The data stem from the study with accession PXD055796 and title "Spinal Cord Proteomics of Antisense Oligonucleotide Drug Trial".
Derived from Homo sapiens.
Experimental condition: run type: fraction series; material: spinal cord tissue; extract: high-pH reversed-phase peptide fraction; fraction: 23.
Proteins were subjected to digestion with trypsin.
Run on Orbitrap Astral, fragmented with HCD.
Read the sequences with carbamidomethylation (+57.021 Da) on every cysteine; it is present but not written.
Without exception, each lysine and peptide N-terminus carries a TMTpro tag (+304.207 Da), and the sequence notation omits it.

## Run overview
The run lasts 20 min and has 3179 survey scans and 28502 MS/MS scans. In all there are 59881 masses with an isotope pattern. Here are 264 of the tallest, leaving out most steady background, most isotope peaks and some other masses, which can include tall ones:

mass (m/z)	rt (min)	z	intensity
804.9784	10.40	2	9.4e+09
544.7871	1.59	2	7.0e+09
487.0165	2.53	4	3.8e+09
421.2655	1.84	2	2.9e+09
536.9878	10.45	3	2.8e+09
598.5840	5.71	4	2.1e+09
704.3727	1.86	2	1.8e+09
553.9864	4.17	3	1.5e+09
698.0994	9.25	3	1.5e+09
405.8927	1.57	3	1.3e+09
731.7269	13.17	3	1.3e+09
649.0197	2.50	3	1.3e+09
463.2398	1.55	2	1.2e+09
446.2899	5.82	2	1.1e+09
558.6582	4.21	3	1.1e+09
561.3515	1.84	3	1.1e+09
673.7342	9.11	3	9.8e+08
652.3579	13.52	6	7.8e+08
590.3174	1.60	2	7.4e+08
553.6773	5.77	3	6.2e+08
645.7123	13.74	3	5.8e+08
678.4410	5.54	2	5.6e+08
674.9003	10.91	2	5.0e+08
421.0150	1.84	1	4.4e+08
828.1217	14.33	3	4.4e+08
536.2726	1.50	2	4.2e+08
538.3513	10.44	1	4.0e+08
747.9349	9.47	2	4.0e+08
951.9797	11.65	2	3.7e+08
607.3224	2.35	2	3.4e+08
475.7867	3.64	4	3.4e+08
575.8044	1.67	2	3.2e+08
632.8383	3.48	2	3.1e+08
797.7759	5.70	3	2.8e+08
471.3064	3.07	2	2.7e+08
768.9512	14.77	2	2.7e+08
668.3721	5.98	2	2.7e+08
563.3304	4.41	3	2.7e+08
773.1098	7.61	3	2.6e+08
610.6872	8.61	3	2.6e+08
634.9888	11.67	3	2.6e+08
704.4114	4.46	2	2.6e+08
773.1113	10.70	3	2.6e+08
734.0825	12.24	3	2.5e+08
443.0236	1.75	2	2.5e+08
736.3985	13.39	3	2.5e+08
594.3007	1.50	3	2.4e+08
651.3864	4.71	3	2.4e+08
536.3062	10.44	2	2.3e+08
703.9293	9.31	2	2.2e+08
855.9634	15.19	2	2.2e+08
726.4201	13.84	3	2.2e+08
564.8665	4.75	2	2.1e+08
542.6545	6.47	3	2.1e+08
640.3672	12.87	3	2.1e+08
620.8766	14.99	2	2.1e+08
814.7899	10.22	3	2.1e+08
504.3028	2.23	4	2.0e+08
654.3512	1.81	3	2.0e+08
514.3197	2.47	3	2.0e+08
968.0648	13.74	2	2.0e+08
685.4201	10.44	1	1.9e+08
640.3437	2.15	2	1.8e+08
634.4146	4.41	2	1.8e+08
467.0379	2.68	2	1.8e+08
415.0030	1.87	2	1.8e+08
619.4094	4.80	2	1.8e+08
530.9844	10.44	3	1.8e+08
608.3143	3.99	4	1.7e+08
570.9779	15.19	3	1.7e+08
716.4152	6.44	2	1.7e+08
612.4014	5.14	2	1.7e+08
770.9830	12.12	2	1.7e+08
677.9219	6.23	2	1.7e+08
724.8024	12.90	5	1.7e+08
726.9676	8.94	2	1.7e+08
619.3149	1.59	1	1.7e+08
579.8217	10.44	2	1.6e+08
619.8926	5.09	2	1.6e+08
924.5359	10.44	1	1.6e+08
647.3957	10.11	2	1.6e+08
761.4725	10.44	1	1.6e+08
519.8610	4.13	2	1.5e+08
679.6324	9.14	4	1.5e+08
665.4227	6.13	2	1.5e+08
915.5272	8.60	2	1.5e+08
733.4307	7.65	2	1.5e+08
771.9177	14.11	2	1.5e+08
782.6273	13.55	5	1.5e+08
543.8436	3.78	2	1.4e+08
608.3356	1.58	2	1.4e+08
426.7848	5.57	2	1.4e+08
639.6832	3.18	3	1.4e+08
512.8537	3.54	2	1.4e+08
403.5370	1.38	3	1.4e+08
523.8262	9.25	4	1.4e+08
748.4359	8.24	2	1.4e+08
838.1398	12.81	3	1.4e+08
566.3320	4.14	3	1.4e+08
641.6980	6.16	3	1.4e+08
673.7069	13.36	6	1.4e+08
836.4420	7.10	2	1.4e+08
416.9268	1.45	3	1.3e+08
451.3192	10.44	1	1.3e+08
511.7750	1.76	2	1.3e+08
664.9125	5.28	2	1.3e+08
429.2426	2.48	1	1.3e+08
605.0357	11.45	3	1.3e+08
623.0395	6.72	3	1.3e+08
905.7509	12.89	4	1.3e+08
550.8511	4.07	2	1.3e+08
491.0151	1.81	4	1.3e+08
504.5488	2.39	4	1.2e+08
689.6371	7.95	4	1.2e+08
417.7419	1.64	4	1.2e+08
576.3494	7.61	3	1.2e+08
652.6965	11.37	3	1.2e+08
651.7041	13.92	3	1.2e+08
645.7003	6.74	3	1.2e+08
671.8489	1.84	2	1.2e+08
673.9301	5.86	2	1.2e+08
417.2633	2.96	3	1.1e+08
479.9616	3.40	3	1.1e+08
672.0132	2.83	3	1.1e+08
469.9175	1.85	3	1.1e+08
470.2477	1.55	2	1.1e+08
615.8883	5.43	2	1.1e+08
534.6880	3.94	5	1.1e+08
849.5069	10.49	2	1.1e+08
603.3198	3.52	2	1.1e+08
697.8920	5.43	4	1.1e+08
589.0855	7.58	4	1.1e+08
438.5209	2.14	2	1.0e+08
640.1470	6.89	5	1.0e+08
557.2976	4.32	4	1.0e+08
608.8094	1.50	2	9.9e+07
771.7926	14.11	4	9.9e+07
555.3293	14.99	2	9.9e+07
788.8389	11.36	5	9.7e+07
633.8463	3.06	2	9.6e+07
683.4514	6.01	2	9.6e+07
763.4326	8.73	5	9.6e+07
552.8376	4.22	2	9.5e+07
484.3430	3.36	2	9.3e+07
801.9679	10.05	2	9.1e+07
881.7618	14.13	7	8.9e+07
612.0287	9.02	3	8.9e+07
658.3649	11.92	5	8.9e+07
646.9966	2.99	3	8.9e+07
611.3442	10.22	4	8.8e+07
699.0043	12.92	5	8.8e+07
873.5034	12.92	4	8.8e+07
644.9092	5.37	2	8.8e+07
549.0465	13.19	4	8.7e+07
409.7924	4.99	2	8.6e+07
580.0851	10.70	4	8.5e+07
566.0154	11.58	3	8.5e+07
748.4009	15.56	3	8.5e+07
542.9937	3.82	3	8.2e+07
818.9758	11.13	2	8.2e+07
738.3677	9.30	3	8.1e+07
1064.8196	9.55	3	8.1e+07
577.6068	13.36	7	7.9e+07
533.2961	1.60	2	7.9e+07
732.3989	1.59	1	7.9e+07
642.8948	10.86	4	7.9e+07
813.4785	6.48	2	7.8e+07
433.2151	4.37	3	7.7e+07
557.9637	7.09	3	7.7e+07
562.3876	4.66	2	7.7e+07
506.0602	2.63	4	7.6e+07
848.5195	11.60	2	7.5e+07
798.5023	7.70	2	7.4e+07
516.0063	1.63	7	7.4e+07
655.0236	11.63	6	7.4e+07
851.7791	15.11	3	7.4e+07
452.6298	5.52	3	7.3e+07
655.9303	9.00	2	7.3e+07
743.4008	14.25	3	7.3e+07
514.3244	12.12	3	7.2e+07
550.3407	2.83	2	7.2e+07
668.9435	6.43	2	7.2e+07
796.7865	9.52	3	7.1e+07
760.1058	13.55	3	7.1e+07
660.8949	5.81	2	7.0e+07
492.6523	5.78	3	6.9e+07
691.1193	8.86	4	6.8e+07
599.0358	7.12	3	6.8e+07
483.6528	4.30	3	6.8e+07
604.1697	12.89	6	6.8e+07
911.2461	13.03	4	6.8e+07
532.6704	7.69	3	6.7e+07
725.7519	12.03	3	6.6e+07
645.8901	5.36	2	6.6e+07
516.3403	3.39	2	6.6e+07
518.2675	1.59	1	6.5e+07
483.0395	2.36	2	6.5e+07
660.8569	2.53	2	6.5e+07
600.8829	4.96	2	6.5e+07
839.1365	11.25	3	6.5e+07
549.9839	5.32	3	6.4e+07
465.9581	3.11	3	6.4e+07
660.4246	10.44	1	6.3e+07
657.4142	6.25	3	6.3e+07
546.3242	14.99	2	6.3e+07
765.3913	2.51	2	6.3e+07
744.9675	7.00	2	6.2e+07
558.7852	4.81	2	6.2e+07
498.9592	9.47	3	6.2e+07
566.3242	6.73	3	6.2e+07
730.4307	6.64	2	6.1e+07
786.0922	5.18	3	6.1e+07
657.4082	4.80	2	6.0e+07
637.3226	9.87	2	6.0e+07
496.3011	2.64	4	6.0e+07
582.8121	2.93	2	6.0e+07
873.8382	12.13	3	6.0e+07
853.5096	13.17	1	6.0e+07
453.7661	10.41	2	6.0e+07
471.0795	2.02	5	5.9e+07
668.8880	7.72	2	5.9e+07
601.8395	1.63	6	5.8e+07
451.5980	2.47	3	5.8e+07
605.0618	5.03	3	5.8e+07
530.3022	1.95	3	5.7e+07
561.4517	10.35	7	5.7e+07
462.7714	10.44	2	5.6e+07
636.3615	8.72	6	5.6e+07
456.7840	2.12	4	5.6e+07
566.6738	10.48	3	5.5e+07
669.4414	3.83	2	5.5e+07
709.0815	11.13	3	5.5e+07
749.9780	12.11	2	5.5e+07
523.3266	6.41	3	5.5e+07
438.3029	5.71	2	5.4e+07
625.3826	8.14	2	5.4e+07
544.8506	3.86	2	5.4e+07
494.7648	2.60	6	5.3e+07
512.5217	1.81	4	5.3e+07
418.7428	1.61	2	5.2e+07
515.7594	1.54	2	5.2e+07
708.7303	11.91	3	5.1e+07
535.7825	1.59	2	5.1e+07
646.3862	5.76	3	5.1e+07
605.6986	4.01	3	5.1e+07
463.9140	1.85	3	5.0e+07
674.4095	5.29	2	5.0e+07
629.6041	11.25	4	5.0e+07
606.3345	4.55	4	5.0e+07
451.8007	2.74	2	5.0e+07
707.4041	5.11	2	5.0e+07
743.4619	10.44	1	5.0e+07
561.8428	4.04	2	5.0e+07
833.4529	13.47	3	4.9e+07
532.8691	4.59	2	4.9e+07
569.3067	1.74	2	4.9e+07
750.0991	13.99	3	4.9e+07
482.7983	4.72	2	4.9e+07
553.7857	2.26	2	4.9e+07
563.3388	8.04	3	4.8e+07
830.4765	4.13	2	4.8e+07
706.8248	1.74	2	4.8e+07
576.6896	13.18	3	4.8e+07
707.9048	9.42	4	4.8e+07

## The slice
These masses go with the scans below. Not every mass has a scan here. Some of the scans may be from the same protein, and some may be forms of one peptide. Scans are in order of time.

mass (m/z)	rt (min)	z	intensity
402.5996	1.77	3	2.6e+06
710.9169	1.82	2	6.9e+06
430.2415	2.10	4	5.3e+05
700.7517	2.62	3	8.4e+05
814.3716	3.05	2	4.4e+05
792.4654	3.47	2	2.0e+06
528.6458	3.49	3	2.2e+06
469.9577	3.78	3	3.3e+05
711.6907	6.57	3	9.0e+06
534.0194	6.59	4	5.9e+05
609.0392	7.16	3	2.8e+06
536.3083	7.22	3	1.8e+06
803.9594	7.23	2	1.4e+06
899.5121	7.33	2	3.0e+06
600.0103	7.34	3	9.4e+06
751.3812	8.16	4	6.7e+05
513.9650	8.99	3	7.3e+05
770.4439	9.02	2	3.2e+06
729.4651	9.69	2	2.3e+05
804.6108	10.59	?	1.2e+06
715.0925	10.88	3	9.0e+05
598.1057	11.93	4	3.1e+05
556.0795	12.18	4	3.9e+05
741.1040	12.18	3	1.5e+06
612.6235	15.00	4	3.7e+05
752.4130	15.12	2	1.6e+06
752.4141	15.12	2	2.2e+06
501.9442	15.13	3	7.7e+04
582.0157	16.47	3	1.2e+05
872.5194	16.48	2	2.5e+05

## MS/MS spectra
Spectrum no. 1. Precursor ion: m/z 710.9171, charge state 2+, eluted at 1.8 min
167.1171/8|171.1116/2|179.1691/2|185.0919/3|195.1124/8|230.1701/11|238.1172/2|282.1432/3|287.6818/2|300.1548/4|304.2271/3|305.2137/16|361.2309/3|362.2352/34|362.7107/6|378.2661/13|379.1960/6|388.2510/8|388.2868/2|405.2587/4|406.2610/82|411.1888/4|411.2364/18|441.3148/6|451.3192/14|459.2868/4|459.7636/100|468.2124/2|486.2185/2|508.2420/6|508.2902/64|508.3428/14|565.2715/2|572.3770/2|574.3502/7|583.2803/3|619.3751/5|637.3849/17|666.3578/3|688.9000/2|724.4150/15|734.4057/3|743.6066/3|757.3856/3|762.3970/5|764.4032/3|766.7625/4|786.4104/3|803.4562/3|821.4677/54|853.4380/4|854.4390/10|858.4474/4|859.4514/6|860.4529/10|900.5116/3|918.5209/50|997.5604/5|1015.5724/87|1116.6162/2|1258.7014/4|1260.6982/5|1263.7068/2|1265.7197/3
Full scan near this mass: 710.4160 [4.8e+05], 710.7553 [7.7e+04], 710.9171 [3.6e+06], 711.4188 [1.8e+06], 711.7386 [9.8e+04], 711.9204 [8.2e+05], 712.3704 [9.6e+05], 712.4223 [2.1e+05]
Ions assigned: 451.3192 y1 +K, 508.3428 y2 +G, 637.3849 y3 +Q(+0.98), 724.4150 y4 +S, 362.7107 y4++, 821.4677 y5 +P, 411.2364 y5++, 918.5209 y6 +P, 459.7636 y6++, 1015.5724 y7 +P, 508.2902 y7++, 406.2610 b1 +T, 619.3751 y3-H2O, 803.4562 y5-H2O, 900.5116 y6-H2O, 997.5604 y7-H2O, 378.2661 a1, 572.3770 a3, 167.1171 internal PP-CO, 185.0919 internal PS, 195.1124 internal PP, 282.1432 internal PPS, 379.1960 internal PPPS, 411.1888 internal PPSQ(+0.98), 508.2420 internal PPPSQ(+0.98), 305.2137 tag ion
Peptide call: TPPPSQ(+0.98)GK
Reliability: very high, 99%
Other possibilities: -
Source protein: Myelin basic protein (MBP, P02686)

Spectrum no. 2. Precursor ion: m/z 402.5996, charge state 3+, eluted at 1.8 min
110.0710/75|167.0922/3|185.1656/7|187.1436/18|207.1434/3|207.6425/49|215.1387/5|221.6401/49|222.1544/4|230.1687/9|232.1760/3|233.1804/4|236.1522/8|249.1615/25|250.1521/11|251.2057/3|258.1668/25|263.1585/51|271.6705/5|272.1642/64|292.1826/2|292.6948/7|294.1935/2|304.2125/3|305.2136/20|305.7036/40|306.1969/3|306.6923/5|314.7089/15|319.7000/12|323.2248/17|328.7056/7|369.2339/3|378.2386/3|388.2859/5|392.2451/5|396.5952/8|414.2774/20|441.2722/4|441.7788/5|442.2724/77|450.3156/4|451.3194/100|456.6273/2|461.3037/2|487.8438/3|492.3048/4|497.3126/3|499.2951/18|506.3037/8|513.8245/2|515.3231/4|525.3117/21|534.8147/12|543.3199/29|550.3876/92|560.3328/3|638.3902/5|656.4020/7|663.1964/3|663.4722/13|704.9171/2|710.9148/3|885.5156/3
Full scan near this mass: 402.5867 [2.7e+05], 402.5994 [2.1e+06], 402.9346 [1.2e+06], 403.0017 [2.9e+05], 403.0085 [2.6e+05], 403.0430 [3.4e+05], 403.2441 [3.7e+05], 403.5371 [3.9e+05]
Ions assigned: no assignments
Peptide call: unknown

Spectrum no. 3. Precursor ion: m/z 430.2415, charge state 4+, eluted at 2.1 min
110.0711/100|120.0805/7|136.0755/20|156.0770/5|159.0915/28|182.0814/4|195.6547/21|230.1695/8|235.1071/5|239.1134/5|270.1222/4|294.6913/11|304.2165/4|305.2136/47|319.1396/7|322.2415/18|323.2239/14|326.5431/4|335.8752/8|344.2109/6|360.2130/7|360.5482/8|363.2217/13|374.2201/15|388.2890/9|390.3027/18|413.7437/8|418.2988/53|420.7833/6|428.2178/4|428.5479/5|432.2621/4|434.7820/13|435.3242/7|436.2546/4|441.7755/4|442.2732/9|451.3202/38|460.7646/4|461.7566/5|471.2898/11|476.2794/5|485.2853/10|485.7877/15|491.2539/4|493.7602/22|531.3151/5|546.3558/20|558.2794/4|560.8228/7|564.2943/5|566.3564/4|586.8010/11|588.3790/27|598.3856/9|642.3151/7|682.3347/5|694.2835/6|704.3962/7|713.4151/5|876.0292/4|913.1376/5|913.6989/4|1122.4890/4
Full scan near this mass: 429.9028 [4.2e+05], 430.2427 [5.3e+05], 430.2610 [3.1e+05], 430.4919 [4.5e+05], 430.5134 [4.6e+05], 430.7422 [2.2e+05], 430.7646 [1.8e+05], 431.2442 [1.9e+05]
Ions assigned: 451.3202 y1 +K, 588.3790 y2 +H, 294.6913 y2++, 363.2217 y3++ +H, 413.7437 y4++ +T, 493.7602 y5++ +C, 586.8010 y6++ +W, 418.2988 b1 +I, 546.3558 b2 +Q, 642.3151 y7-NH3++, 390.3027 a1, 239.1134 internal TH, 110.0711 immonium H, 159.0915 immonium W, 305.2136 tag ion
Peptide call: IQWCTHHK
Reliability: very high, 99%
Other possibilities: -
Source protein: S-phase kinase-associated protein 1 (SKP1, P63208)

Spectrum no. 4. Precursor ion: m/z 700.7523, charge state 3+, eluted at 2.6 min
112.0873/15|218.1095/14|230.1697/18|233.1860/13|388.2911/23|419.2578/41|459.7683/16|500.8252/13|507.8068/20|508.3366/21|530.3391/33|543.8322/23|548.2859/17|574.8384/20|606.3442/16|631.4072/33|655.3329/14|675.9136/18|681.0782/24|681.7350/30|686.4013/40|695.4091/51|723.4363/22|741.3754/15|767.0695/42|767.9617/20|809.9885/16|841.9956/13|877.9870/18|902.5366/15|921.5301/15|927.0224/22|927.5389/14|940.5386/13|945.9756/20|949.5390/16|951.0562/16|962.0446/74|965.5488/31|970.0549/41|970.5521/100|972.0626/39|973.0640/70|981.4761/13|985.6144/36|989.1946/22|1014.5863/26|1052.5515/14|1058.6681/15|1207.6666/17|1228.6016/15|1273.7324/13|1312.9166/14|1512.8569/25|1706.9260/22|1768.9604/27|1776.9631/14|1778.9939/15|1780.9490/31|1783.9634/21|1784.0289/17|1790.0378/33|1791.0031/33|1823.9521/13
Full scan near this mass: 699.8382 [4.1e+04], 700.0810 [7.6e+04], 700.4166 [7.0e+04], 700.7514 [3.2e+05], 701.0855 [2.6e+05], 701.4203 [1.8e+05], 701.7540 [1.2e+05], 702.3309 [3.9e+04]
Ions assigned: 508.3366 y2 +GK, 723.4363 y4 +SQ, 1014.5863 y7 +PPP, 507.8068 y7++, 419.2578 b1 +N, 631.4072 b3 +IV, 985.6144 b6 +TPR, 543.8322 b7++ +T, 112.0873 immonium R-NH3
Peptide call: NIVTPRTPPPSQGK
Reliability: high, 90%
Other possibilities: -
Source protein: Myelin basic protein (MBP, P02686)

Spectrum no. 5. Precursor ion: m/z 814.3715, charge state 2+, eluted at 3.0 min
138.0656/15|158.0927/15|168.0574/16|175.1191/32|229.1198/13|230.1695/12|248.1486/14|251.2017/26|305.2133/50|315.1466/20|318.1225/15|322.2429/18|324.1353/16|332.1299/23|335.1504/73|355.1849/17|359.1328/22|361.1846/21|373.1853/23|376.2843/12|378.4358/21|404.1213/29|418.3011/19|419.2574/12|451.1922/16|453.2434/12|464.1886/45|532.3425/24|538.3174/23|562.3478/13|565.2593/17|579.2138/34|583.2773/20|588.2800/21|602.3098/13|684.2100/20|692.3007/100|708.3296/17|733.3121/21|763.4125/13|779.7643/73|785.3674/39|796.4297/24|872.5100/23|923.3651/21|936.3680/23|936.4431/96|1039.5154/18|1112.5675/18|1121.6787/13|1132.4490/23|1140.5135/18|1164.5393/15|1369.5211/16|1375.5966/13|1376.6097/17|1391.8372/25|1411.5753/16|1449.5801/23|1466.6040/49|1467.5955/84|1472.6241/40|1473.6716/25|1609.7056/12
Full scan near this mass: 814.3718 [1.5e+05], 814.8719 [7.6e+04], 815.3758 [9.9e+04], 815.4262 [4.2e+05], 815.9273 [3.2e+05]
Ions assigned: 175.1191 y1 +R, 335.1504 y2 +C, 464.1886 y3 +E, 579.2138 y4 +D, 692.3007 y5 +I, 936.3680 y7 +ED, 418.3011 b1 +L, 532.3425 b2 +N, 936.4431 b5 +CED, 1164.5393 b7 +ID, 158.0927 y1-NH3, 318.1225 y2-NH3, 404.1213 internal NCE, 305.2133 tag ion
Peptide call: LNCEDIDECR
Reliability: very high, 99%
Other possibilities: -
Source protein: EGF-containing fibulin-like extracellular matrix protein 1 (EFEMP1, Q12805)

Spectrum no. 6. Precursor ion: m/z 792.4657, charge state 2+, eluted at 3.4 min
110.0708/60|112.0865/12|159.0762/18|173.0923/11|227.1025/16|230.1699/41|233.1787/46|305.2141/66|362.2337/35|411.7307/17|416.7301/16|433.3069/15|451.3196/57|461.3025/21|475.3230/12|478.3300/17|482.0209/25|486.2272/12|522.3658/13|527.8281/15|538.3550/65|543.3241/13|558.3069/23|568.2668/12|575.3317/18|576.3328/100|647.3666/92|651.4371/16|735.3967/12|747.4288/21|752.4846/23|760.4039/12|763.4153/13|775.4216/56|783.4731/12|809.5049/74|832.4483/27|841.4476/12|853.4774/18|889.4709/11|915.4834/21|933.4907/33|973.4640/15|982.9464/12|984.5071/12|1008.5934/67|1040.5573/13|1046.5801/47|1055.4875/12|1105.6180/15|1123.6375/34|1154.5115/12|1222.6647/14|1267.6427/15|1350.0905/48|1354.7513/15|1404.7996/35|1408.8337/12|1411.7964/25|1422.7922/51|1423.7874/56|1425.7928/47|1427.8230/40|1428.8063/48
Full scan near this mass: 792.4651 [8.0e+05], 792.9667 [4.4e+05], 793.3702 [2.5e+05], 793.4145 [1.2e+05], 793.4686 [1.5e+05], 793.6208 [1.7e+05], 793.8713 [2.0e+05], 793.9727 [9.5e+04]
Ions assigned: 451.3196 y1 +K, 538.3550 y2 +S, 651.4371 y3 +L, 752.4846 y4 +T, 809.5049 y5 +G, 1008.5934 y7 +AQ, 1123.6375 y8 +D, 362.2337 b1 +G, 461.3025 b2 +V, 576.3328 b3 +D, 647.3666 b4 +A, 775.4216 b5 +Q, 832.4483 b6 +G, 933.4907 b7 +T, 1046.5801 b8 +L, 1105.6180 y8-H2O, 915.4834 b7-H2O, 433.3069 a2, 747.4288 a5, 783.4731 p-H2O++, 159.0762 internal GT, 305.2141 tag ion
Peptide call: GVDAQGTLSK
Reliability: very high, 99%
Other possibilities: -
Source protein: Myelin basic protein (MBP, P02686)

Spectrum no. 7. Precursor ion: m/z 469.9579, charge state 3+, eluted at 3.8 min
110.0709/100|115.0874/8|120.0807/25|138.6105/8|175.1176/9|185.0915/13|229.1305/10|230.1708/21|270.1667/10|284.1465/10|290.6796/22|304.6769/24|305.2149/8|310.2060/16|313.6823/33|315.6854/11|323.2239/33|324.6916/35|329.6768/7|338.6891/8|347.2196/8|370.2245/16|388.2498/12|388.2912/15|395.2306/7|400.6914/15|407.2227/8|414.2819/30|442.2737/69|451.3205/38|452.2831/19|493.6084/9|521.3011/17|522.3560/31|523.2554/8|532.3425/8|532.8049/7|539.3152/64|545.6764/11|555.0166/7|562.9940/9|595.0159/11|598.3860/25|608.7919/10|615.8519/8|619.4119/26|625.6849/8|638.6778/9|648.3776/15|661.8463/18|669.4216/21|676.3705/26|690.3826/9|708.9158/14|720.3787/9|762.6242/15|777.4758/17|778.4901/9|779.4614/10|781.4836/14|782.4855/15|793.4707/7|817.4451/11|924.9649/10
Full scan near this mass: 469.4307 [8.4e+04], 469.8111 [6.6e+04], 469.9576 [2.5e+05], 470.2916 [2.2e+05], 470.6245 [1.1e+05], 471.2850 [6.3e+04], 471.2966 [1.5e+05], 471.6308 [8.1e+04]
Ions assigned: 451.3205 y1 +K, 522.3560 y2 +A, 619.4119 y3 +P, 310.2060 y3++, 452.2831 b1 +F, 539.3152 b2 +S, 676.3705 b3 +H, 338.6891 b3++, 395.2306 b4++ +I, 521.3011 b2-H2O, 648.3776 a3, 110.0709 immonium H, 120.0807 immonium F, 305.2149 tag ion
Peptide call: FSHIPAK
Reliability: moderate, 75%
Other possibilities: FSHLPAK (very low, 15%)
These differ only by I and L, which have the same mass.
Source protein: Calmodulin-regulated spectrin-associated protein 2 (CAMSAP2, Q08AD1) (or a close relative)

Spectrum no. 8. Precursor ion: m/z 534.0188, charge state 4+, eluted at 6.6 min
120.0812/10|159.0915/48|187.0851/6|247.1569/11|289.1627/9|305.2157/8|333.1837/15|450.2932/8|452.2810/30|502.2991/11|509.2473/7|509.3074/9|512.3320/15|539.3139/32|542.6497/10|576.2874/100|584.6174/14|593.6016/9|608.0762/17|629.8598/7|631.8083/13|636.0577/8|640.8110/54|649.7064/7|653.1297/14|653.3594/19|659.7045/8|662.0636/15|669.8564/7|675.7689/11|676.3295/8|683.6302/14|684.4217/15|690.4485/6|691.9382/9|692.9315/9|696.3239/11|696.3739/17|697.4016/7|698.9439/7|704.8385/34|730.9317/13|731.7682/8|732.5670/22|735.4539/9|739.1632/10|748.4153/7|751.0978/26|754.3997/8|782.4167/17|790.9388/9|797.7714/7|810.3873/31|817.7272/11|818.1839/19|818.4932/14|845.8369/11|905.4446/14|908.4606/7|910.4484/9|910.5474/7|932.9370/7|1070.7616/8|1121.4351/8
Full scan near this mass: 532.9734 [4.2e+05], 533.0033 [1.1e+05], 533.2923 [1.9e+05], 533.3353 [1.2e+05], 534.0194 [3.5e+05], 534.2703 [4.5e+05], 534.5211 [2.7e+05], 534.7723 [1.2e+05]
Ions assigned: 289.1627 y3 +GGR, 509.2473 y5 +GY, 810.3873 y8 +PGF, 576.2874 y11++ +GQR, 640.8110 y12++ +E, 676.3295 y13++ +A, 704.8385 y14++ +G, 452.2810 b1 +F, 539.3139 b2 +S, 782.4167 b4 +WG, 631.8083 y12-H2O++, 697.4016 a3, 120.0812 immonium F, 159.0915 immonium W, 305.2157 tag ion
Peptide call: FSWGAEGQRPGFGYGGR
Reliability: very high, 99%
Other possibilities: -
Source protein: Myelin basic protein (MBP, P02686)

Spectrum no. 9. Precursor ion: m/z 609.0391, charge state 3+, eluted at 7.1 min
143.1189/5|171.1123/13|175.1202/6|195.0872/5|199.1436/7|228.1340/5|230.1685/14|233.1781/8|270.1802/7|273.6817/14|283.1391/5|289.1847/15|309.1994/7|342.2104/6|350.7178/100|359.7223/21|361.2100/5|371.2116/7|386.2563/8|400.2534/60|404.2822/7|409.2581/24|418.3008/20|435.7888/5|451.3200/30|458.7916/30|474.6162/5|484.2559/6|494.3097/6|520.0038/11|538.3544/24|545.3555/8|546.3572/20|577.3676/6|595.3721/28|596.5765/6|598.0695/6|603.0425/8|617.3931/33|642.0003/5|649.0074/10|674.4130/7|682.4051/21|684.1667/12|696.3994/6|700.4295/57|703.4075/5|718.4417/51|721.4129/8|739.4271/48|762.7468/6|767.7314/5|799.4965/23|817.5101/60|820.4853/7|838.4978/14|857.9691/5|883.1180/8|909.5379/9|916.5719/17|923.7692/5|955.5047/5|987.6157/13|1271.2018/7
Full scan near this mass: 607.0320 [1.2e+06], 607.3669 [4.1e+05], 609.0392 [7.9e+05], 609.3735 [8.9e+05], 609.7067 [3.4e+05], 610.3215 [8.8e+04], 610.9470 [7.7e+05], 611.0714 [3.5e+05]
Ions assigned: 451.3200 y1 +K, 538.3544 y2 +S, 595.3721 y3 +G, 682.4051 y4 +S, 739.4271 y5 +G, 838.4978 y6 +V, 909.5379 y7 +A, 418.3008 b1 +L, 546.3572 b2 +Q, 617.3931 b3 +A, 718.4417 b4 +T, 817.5101 b5 +V, 916.5719 b6 +V, 987.6157 b7 +A, 577.3676 y3-H2O, 289.1847 y3-H2O++, 721.4129 y5-H2O, 361.2100 y5-H2O++, 820.4853 y6-H2O, 700.4295 b4-H2O, 799.4965 b5-H2O, 143.1189 internal VA-CO, 171.1123 internal VA, 199.1436 internal VV, 228.1340 internal AVG, 270.1802 internal VVA
Peptide call: LQATVVAVGSGSK
Reliability: very high, 99%
Other possibilities: -
Source protein: 10 kDa heat shock protein, mitochondrial (HSPE1, P61604)

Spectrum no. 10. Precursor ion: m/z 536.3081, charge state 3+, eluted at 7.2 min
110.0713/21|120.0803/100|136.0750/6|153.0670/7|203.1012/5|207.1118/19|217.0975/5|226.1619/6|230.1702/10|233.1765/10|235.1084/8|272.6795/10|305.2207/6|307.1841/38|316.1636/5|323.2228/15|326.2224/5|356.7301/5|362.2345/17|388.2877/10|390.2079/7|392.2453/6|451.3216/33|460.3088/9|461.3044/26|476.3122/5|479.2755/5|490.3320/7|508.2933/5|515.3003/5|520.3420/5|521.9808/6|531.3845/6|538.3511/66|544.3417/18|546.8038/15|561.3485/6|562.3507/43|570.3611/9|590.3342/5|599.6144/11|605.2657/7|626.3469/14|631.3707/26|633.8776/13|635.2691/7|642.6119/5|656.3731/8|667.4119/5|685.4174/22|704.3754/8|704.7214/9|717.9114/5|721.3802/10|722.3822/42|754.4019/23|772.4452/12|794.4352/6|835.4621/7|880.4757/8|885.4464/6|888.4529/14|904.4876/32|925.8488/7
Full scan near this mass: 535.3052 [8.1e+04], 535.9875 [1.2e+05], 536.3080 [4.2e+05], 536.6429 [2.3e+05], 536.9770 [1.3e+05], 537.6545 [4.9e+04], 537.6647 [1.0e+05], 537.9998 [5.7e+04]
Ions assigned: 451.3216 y1 +K, 226.1619 y1++, 538.3511 y2 +S, 685.4174 y3 +F, 772.4452 y4 +S, 362.2345 b1 +G, 461.3044 b2 +V, 562.3507 b3 +T, 722.3822 b4 +C, 835.4621 b5 +L, 520.3420 y2-H2O, 667.4119 y3-H2O, 544.3417 b3-H2O, 704.3754 b4-H2O, 904.4876 b6-H2O, 207.1118 internal SF-CO, 217.0975 internal SF-H2O, 235.1084 internal SF, 120.0803 immonium F
Peptide call: GVTCLSFSK
Reliability: very high, 99%
Other possibilities: -
Source protein: WD40 repeat-containing protein SMU1 (SMU1, Q2TAY7)

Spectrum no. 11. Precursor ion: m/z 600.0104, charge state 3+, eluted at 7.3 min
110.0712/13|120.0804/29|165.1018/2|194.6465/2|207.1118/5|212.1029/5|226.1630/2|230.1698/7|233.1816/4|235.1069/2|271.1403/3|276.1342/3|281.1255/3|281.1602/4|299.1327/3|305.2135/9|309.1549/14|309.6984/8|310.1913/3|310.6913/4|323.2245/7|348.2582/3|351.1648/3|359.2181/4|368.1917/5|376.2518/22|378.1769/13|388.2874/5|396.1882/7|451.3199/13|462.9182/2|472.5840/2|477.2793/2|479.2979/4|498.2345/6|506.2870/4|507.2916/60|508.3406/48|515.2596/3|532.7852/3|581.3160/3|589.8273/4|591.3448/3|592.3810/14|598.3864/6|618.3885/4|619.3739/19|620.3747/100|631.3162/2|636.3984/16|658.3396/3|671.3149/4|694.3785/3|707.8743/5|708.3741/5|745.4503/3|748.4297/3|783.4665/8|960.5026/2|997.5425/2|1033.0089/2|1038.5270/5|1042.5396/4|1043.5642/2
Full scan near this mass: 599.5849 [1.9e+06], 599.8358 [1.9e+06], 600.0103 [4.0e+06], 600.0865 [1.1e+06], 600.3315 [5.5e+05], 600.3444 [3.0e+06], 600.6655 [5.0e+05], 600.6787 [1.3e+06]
Ions assigned: 451.3199 y1 +K, 226.1630 y1++, 508.3406 y2 +G, 636.3984 y3 +Q, 783.4665 y4 +F, 589.8273 y8++, 376.2518 b1 +A, 507.2916 b2 +M, 620.3747 b3 +L, 618.3885 y3-H2O, 619.3739 y3-NH3, 310.1913 y3-NH3++, 532.7852 y7-NH3++, 581.3160 y8-NH3++, 997.5425 b7-H2O, 348.2582 a1, 479.2979 a2, 592.3810 a3, 207.1118 internal SF-CO, 212.1029 internal PN, 235.1069 internal SF, 276.1342 internal FQ, 281.1255 internal PNS-H2O, 299.1327 internal PNS, 309.1549 internal PPN, 396.1882 internal PPNS, 671.3149 internal PPNSFQ, 120.0804 immonium F, 305.2135 tag ion
Peptide call: AMLPPNSFQGK
Reliability: very high, 99%
Other possibilities: -
Source protein: 2,4-dienoyl-CoA reductase [(3E)-enoyl-CoA-producing], mitochondrial (DECR1, Q16698)

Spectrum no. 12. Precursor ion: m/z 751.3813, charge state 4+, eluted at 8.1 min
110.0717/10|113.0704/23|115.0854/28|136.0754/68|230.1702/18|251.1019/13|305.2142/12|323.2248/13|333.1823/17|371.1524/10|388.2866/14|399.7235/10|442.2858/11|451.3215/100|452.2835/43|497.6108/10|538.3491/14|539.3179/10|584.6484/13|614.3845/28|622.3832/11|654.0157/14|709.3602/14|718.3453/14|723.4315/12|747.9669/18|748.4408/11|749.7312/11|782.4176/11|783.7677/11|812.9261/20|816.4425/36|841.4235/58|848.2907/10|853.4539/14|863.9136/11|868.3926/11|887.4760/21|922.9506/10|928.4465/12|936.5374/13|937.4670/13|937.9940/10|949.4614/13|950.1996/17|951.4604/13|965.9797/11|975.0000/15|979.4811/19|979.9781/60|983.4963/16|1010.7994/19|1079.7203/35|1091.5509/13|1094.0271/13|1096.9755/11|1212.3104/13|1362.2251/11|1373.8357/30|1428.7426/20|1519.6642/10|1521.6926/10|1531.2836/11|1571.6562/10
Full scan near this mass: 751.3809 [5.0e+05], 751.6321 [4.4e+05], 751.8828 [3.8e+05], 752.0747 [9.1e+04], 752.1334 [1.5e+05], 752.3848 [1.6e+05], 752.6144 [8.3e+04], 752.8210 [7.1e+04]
Ions assigned: 451.3215 y1 +K, 614.3845 y2 +Y, 816.4425 y4 +SD, 887.4760 y5 +A, 452.2835 b1 +F, 539.3179 b2 +S, 782.4176 b4 +WG, 853.4539 b5 +A, 841.4235 b13++, 922.9506 b14++ +Y, 951.4604 b15++ +G, 979.9781 b16++ +G, 399.7235 y4-H2O++, 136.0754 immonium Y, 305.2142 tag ion
Peptide call: FSWGAEGQRPGFGYGGRASDYK picked at isotope +1
Reliability: moderate, 80%
Other possibilities: FSWGAEGQ(+0.98)RPGFGYGGRASDYK (very low, 5%)
The 1 Da shift has two readings: isotope or deamidation.
Source protein: Myelin basic protein (MBP, P02686)

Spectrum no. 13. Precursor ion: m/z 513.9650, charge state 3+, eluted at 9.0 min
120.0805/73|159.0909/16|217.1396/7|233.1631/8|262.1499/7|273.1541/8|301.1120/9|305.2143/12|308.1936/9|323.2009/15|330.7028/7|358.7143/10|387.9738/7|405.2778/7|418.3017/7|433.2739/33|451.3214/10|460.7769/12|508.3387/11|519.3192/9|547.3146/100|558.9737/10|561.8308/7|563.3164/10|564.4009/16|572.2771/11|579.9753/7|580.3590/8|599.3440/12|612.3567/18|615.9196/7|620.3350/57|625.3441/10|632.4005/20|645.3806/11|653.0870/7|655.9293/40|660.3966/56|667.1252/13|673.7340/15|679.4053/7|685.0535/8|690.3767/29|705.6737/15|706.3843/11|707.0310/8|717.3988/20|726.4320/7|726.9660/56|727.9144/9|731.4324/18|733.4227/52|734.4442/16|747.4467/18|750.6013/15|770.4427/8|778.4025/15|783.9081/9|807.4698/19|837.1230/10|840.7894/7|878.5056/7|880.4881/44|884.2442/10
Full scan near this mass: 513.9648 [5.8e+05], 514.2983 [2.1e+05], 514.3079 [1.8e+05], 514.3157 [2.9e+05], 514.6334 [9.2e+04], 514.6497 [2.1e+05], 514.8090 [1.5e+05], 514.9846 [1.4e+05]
Ions assigned: 262.1499 y2 +SR, 563.3164 y5 +SLT, 620.3350 y6 +G, 733.4227 y7 +L, 880.4881 y8 +F, 433.2739 b1 +Q, 547.3146 b2 +N, 660.3966 b3 +L, 807.4698 b4 +F, 273.1541 y5-H2O++, 405.2778 a1, 519.3192 a2, 632.4005 a3, 770.4427 p++, 120.0805 immonium F, 305.2143 tag ion
Peptide call: QNLFLGSLTSR
Reliability: very high, 99%
Other possibilities: -
Source protein: Mitochondrial import inner membrane translocase subunit TIM50 (TIMM50, Q3ZCQ8)

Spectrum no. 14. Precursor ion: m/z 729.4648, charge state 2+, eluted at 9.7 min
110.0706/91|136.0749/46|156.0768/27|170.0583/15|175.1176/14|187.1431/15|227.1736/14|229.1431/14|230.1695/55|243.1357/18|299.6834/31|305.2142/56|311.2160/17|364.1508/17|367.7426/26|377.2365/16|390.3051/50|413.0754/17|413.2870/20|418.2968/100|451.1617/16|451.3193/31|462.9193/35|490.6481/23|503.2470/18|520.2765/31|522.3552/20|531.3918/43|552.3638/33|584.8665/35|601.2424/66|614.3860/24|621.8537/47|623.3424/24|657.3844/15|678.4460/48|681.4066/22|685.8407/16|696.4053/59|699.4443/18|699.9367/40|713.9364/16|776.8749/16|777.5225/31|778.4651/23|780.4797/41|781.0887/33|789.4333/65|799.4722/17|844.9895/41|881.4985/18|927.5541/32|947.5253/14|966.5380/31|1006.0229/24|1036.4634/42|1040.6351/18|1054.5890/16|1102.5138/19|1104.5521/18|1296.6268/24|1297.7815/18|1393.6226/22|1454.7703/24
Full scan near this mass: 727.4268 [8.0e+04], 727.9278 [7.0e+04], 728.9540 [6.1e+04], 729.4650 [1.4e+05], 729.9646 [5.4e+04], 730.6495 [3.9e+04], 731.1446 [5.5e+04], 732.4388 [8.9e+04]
Ions assigned: 451.3193 y1 +K, 552.3638 y2 +T, 681.4066 y3 +E, 780.4797 y4 +V, 927.5541 y5 +F, 1040.6351 y6 +I, 418.2968 b1 +I, 531.3918 b2 +I, 678.4460 b3 +F, 777.5225 b4 +V, 390.3051 a1, 305.2142 tag ion
Peptide call: IIFVETK
Reliability: very high, 99%
Other possibilities: -
Source protein: Probable ATP-dependent RNA helicase DDX17 (DDX17, Q92841)

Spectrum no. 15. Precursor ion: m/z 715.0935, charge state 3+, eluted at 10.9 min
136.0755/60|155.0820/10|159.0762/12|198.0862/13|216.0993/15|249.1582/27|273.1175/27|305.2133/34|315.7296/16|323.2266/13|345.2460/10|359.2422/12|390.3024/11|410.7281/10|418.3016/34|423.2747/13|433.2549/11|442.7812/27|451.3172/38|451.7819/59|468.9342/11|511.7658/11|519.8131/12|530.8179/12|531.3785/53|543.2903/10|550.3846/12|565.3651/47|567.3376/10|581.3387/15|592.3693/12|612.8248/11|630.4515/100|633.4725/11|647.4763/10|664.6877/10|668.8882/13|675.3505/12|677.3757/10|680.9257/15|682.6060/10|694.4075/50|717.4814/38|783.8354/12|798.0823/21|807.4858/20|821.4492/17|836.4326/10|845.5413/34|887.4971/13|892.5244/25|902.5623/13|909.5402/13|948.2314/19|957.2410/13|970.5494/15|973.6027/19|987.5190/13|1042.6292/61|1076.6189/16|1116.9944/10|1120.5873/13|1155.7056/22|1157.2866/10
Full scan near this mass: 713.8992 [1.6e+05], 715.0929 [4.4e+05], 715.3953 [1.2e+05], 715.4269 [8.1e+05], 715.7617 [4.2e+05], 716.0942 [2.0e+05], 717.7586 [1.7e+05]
Ions assigned: 451.3172 y1 +K, 565.3651 y2 +N, 694.4075 y3 +E, 807.4858 y4 +I, 970.5494 y5 +Y, 418.3016 b1 +L, 531.3785 b2 +L, 630.4515 b3 +V, 717.4814 b4 +S, 845.5413 b5 +Q, 902.5623 b6 +G, 973.6027 b7 +A, 677.3757 y3-NH3, 1042.6292 b8-H2O, 1155.7056 b9-H2O, 390.3024 a1, 159.0762 internal AS, 198.0862 internal SQ-H2O, 216.0993 internal SQ, 273.1175 internal SQG, 136.0755 immonium Y, 305.2133 tag ion
Peptide call: LLVSQGASIYIENK
Reliability: very high, 99%
Other possibilities: -
Source protein: 26S proteasome non-ATPase regulatory subunit 10 (PSMD10, O75832)

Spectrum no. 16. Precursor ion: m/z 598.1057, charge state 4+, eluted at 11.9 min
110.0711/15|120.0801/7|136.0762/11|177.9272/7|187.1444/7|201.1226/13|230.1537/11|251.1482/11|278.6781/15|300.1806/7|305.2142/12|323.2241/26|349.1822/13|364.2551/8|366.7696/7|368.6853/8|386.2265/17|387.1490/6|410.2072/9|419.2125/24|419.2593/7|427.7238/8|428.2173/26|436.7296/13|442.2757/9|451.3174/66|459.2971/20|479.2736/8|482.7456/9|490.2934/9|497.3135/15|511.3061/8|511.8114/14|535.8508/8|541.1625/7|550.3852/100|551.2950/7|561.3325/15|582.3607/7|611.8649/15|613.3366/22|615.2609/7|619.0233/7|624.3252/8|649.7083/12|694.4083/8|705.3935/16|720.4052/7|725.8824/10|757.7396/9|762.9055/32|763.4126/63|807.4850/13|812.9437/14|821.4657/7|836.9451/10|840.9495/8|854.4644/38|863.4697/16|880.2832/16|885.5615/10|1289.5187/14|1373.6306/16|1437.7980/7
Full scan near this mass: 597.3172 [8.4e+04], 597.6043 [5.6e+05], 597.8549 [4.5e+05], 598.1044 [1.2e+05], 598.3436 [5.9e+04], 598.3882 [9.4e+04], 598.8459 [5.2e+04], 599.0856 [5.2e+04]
Ions assigned: 451.3174 y1 +K, 550.3852 y2 +V, 419.2593 b1 +N, 490.2934 b2 +A, 561.3325 b3 +A, 511.3061 b7++, 705.3935 b11++, 762.9055 b12++ +D, 110.0711 immonium H, 305.2142 tag ion, 511.8114 b7++ M+1, 763.4126 b12++ M+1
Peptide call: NAAPILHLSGMDVTIVK picked at isotope +2
Reliability: very high, 99%
Other possibilities: -
Source protein: Acylglycerol kinase, mitochondrial (AGK, Q53H12)

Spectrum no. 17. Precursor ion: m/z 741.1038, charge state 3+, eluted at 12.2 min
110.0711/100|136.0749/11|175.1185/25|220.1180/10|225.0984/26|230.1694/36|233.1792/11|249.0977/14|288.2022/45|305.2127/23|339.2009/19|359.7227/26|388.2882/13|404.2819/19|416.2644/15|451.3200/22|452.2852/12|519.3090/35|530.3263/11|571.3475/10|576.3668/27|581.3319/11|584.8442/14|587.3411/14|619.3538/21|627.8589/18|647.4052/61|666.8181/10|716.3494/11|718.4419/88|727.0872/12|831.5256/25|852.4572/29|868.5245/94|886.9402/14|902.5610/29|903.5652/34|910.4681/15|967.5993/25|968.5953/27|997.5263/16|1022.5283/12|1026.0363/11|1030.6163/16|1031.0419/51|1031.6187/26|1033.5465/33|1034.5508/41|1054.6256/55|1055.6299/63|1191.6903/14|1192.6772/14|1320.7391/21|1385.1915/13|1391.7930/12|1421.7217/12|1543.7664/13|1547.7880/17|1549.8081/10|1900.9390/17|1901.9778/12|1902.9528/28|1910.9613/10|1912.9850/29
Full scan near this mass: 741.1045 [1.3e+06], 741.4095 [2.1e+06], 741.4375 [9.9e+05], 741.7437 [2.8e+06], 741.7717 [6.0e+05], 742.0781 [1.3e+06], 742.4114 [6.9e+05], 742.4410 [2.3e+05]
Ions assigned: 175.1185 y1 +R, 288.2022 y2 +L, 530.3263 y4 +LE, 868.5245 y7 +PLQ, 967.5993 y8 +V, 1054.6256 y9 +S, 1191.6903 y10 +H, 576.3668 b3 +SLA, 647.4052 b4 +A, 718.4419 b5 +A, 831.5256 b6 +L, 902.5610 b7 +A, 1030.6163 b8 +Q, 627.8589 b10++ +HS, 587.3411 y10-H2O++, 225.0984 internal HS, 339.2009 internal PLQ, 452.2852 internal PLQL, 581.3319 internal PLQLE, 110.0711 immonium H, 305.2127 tag ion, 968.5953 y8 M+1, 1055.6299 y9 M+1
Peptide call: SLAAALAQHSVPLQLELR
Reliability: very high, 99%
Other possibilities: -
Source protein: Tumor necrosis factor receptor type 1-associated DEATH domain protein (TRADD, Q15628)

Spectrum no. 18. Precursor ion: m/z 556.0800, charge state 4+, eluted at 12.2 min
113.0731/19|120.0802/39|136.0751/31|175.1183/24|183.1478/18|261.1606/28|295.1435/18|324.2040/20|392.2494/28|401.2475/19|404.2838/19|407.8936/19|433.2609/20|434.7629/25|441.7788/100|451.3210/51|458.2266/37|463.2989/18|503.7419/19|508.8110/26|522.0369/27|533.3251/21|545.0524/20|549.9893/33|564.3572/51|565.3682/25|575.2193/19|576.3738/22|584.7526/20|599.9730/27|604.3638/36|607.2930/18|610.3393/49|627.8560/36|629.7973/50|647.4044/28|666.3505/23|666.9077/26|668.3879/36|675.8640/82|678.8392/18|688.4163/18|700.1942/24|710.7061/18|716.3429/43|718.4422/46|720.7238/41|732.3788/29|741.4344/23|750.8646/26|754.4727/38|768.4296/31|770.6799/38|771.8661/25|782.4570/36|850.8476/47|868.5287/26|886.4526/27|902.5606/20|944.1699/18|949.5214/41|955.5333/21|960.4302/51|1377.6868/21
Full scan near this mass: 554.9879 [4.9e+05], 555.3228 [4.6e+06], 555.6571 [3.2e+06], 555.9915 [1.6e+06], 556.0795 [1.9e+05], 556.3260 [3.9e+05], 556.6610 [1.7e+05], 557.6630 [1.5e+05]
The same neutral mass as scan 17, in a different charge state and at about the same time. The peaks in common include scan 17's b3, b4, b5, b7, b10++, y1 and y7.
Ions assigned: 175.1183 y1 +R, 868.5287 y7, 434.7629 y7++, 392.2494 b1 +S, 576.3738 b3 +LA, 647.4044 b4 +A, 718.4422 b5 +A, 902.5606 b7 +LA, 627.8560 b10++ +QHS, 782.4570 b13++ +VPL, 668.3879 b11-H2O++
Peptide call: SLAAALAQHSVPLQLELR
Reliability: very high, 99%
Other possibilities: -
Source protein: Tumor necrosis factor receptor type 1-associated DEATH domain protein (TRADD, Q15628)

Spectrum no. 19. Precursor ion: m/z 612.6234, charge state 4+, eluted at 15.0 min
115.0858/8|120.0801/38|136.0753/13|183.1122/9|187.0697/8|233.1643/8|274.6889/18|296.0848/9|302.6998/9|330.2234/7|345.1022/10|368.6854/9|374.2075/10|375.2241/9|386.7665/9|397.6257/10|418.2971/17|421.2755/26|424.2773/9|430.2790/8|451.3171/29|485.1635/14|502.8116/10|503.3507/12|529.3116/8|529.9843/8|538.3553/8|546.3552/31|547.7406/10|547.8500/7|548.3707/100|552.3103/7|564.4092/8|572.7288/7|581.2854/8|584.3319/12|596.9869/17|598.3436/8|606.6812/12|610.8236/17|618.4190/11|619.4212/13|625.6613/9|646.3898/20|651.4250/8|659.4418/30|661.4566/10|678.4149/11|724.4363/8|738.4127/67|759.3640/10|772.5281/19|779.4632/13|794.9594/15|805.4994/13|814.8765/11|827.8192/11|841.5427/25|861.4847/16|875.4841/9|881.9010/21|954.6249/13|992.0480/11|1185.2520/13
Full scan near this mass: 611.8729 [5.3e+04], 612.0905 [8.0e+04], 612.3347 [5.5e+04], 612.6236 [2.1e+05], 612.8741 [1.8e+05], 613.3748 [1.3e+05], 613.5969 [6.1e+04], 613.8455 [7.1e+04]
Ions assigned: 451.3171 y1 +K, 548.3707 y2 +P, 274.6889 y2++, 661.4566 y3 +L, 738.4127 y10++, 794.9594 y11++ +L, 418.2971 b1 +L, 546.3552 b2 +Q, 659.4418 b3 +I, 772.5281 b4 +L, 841.5427 b5-H2O, 954.6249 b6-H2O, 345.1022 internal DND
Peptide call: LQILSLR(+0.98)DNDLISLPK
Reliability: moderate, 75%
Other possibilities: LQILSLRDN(+0.98)DLISLPK (very low, 15%)
Localization is not certain.
Source protein: Ras suppressor protein 1 (RSU1, Q15404)

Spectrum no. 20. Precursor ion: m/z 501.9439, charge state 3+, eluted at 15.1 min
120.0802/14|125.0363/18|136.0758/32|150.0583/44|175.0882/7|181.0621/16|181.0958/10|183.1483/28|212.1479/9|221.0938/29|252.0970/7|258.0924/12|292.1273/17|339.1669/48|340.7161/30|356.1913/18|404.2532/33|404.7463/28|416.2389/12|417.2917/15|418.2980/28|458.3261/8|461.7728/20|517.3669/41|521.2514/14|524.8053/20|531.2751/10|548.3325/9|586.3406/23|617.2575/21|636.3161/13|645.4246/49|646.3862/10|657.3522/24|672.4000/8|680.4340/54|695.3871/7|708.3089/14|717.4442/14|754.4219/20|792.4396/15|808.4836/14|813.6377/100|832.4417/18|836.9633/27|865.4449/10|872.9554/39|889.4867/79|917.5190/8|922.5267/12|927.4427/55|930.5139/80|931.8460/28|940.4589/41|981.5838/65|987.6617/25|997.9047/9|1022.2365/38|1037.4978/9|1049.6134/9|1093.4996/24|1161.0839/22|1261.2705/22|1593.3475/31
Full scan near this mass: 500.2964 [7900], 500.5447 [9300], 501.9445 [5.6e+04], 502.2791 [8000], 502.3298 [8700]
Ions assigned: 150.0583 y1 +M, 221.0938 y2 +A, 418.2980 b1 +L, 517.3669 b2 +V, 680.4340 b3 +Y, 808.4836 b4 +Q, 922.5267 b5 +N, 120.0802 immonium F, 136.0758 immonium Y
Peptide call: LVYQNIFTAM
Reliability: very high, 99%
Other possibilities: -
Source protein: Guanine nucleotide-binding protein subunit alpha-11 (GNA11, P29992) (or a close relative)

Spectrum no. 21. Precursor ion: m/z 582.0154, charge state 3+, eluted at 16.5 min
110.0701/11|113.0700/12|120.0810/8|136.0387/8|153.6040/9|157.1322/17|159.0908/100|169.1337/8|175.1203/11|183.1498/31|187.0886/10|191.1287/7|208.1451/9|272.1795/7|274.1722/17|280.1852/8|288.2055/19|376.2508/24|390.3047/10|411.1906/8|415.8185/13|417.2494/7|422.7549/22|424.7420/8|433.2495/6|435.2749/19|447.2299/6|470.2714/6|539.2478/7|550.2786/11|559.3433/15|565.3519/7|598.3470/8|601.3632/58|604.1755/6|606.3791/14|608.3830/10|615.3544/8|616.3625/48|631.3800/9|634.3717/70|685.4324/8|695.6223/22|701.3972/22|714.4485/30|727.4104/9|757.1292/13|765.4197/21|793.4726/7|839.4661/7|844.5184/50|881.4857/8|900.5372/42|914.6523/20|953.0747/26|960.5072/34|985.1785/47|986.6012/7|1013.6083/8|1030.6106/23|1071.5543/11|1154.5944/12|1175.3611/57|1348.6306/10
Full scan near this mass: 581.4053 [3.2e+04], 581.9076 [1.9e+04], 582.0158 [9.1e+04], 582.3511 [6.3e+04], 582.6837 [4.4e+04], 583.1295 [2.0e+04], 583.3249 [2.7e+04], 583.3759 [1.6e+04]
Ions assigned: 175.1203 y1 +R, 288.2055 y2 +L, 417.2494 y3 +E, 601.3632 y5 +LA, 714.4485 y6 +L, 900.5372 y7 +W, 1013.6083 y8 +L, 634.3717 b3 +ELS, 844.5184 b5 +PL, 1030.6106 b6 +W, 470.2714 y4-H2O, 616.3625 b3-H2O, 606.3791 a3, 159.0908 immonium W
Peptide call: ELSPLWLLAELR
Reliability: very high, 99%
Other possibilities: -
Source protein: Serine/threonine-protein kinase 11-interacting protein (STK11IP, Q8N1F8)

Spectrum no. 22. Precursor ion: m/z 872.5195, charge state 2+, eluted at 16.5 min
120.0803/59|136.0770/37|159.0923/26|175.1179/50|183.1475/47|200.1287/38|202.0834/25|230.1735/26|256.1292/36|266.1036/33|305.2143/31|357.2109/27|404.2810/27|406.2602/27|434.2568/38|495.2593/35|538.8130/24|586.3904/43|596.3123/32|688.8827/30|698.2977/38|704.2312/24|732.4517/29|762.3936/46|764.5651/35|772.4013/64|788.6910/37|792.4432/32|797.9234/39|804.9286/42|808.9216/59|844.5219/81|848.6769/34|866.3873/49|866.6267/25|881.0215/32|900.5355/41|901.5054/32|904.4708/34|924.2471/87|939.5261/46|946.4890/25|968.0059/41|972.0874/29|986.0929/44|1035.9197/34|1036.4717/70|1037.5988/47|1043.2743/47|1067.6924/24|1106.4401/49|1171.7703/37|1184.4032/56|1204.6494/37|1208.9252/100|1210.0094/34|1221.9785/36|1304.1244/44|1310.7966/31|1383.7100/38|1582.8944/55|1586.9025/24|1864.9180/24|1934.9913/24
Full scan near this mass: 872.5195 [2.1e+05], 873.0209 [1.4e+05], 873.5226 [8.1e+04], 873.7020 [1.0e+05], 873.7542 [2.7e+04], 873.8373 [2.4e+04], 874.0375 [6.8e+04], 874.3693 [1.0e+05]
Same neutral mass as scan 21, at another charge and at about the same time. Shared peaks include that scan's b5, y1 and y7.
Ions assigned: 175.1179 y1 +R, 900.5355 y7, 1310.7966 y11, 434.2568 b1 +E, 844.5219 b5, 406.2602 a1, 159.0923 immonium W, 305.2143 tag ion
Peptide call: ELSPLWLLAELR
Reliability: high, 90%
Other possibilities: -
Source protein: Serine/threonine-protein kinase 11-interacting protein (STK11IP, Q8N1F8)

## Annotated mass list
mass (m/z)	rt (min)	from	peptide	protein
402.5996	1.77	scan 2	unlabelled	-
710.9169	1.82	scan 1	TPPPSQ(+0.98)GK	MBP
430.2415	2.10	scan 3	IQWCTHHK	SKP1
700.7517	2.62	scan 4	NIVTPRTPPPSQGK	MBP
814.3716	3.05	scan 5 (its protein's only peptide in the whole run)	LNCEDIDECR	EFEMP1 (rests on one peptide)
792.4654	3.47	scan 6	GVDAQGTLSK	MBP
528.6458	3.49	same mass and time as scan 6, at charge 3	GVDAQGTLSK	MBP
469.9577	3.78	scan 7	FSHIPAK (I or L uncertain)	CAMSAP2 (or a close relative)
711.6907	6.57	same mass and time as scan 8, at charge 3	FSWGAEGQRPGFGYGGR	MBP
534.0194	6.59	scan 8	FSWGAEGQRPGFGYGGR	MBP
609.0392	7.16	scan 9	LQATVVAVGSGSK	HSPE1
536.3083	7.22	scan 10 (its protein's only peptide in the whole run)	GVTCLSFSK	SMU1 (rests on one peptide)
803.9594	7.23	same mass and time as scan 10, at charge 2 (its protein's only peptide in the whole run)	GVTCLSFSK	SMU1 (rests on one peptide)
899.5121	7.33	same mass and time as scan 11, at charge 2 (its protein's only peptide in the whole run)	AMLPPNSFQGK	DECR1 (rests on one peptide)
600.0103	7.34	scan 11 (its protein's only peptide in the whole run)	AMLPPNSFQGK	DECR1 (rests on one peptide)
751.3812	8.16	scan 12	FSWGAEGQRPGFGYGGRASDYK picked at isotope +1 (uncertain)	MBP
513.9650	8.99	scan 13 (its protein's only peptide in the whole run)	QNLFLGSLTSR	TIMM50 (rests on one peptide)
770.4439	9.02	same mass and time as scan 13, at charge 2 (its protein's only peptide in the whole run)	QNLFLGSLTSR	TIMM50 (rests on one peptide)
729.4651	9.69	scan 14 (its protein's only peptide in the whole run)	IIFVETK	DDX17 (rests on one peptide)
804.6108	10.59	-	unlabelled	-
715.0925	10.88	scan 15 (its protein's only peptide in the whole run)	LLVSQGASIYIENK	PSMD10 (rests on one peptide)
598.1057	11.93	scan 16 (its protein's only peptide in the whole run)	NAAPILHLSGMDVTIVK picked at isotope +2	AGK (rests on one peptide)
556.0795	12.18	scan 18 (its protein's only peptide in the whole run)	SLAAALAQHSVPLQLELR	TRADD (rests on one peptide)
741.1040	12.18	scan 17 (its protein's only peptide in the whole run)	SLAAALAQHSVPLQLELR	TRADD (rests on one peptide)
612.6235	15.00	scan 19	LQILSLR(+0.98)DNDLISLPK (site uncertain)	RSU1
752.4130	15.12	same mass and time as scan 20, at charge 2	LVYQNIFTAM	GNA11 (or a close relative)
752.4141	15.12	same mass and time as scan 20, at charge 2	LVYQNIFTAM	GNA11 (or a close relative)
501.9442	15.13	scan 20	LVYQNIFTAM	GNA11 (or a close relative)
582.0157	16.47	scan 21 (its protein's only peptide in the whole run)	ELSPLWLLAELR	STK11IP (rests on one peptide)
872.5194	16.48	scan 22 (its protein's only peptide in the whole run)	ELSPLWLLAELR	STK11IP (rests on one peptide)

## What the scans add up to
- Scans 1, 4, 6, 8 and 12: 5 peptides of Myelin basic protein (MBP, P02686). These scans cover residues 226-239, 248-269 and 277-286 of its 304 residues.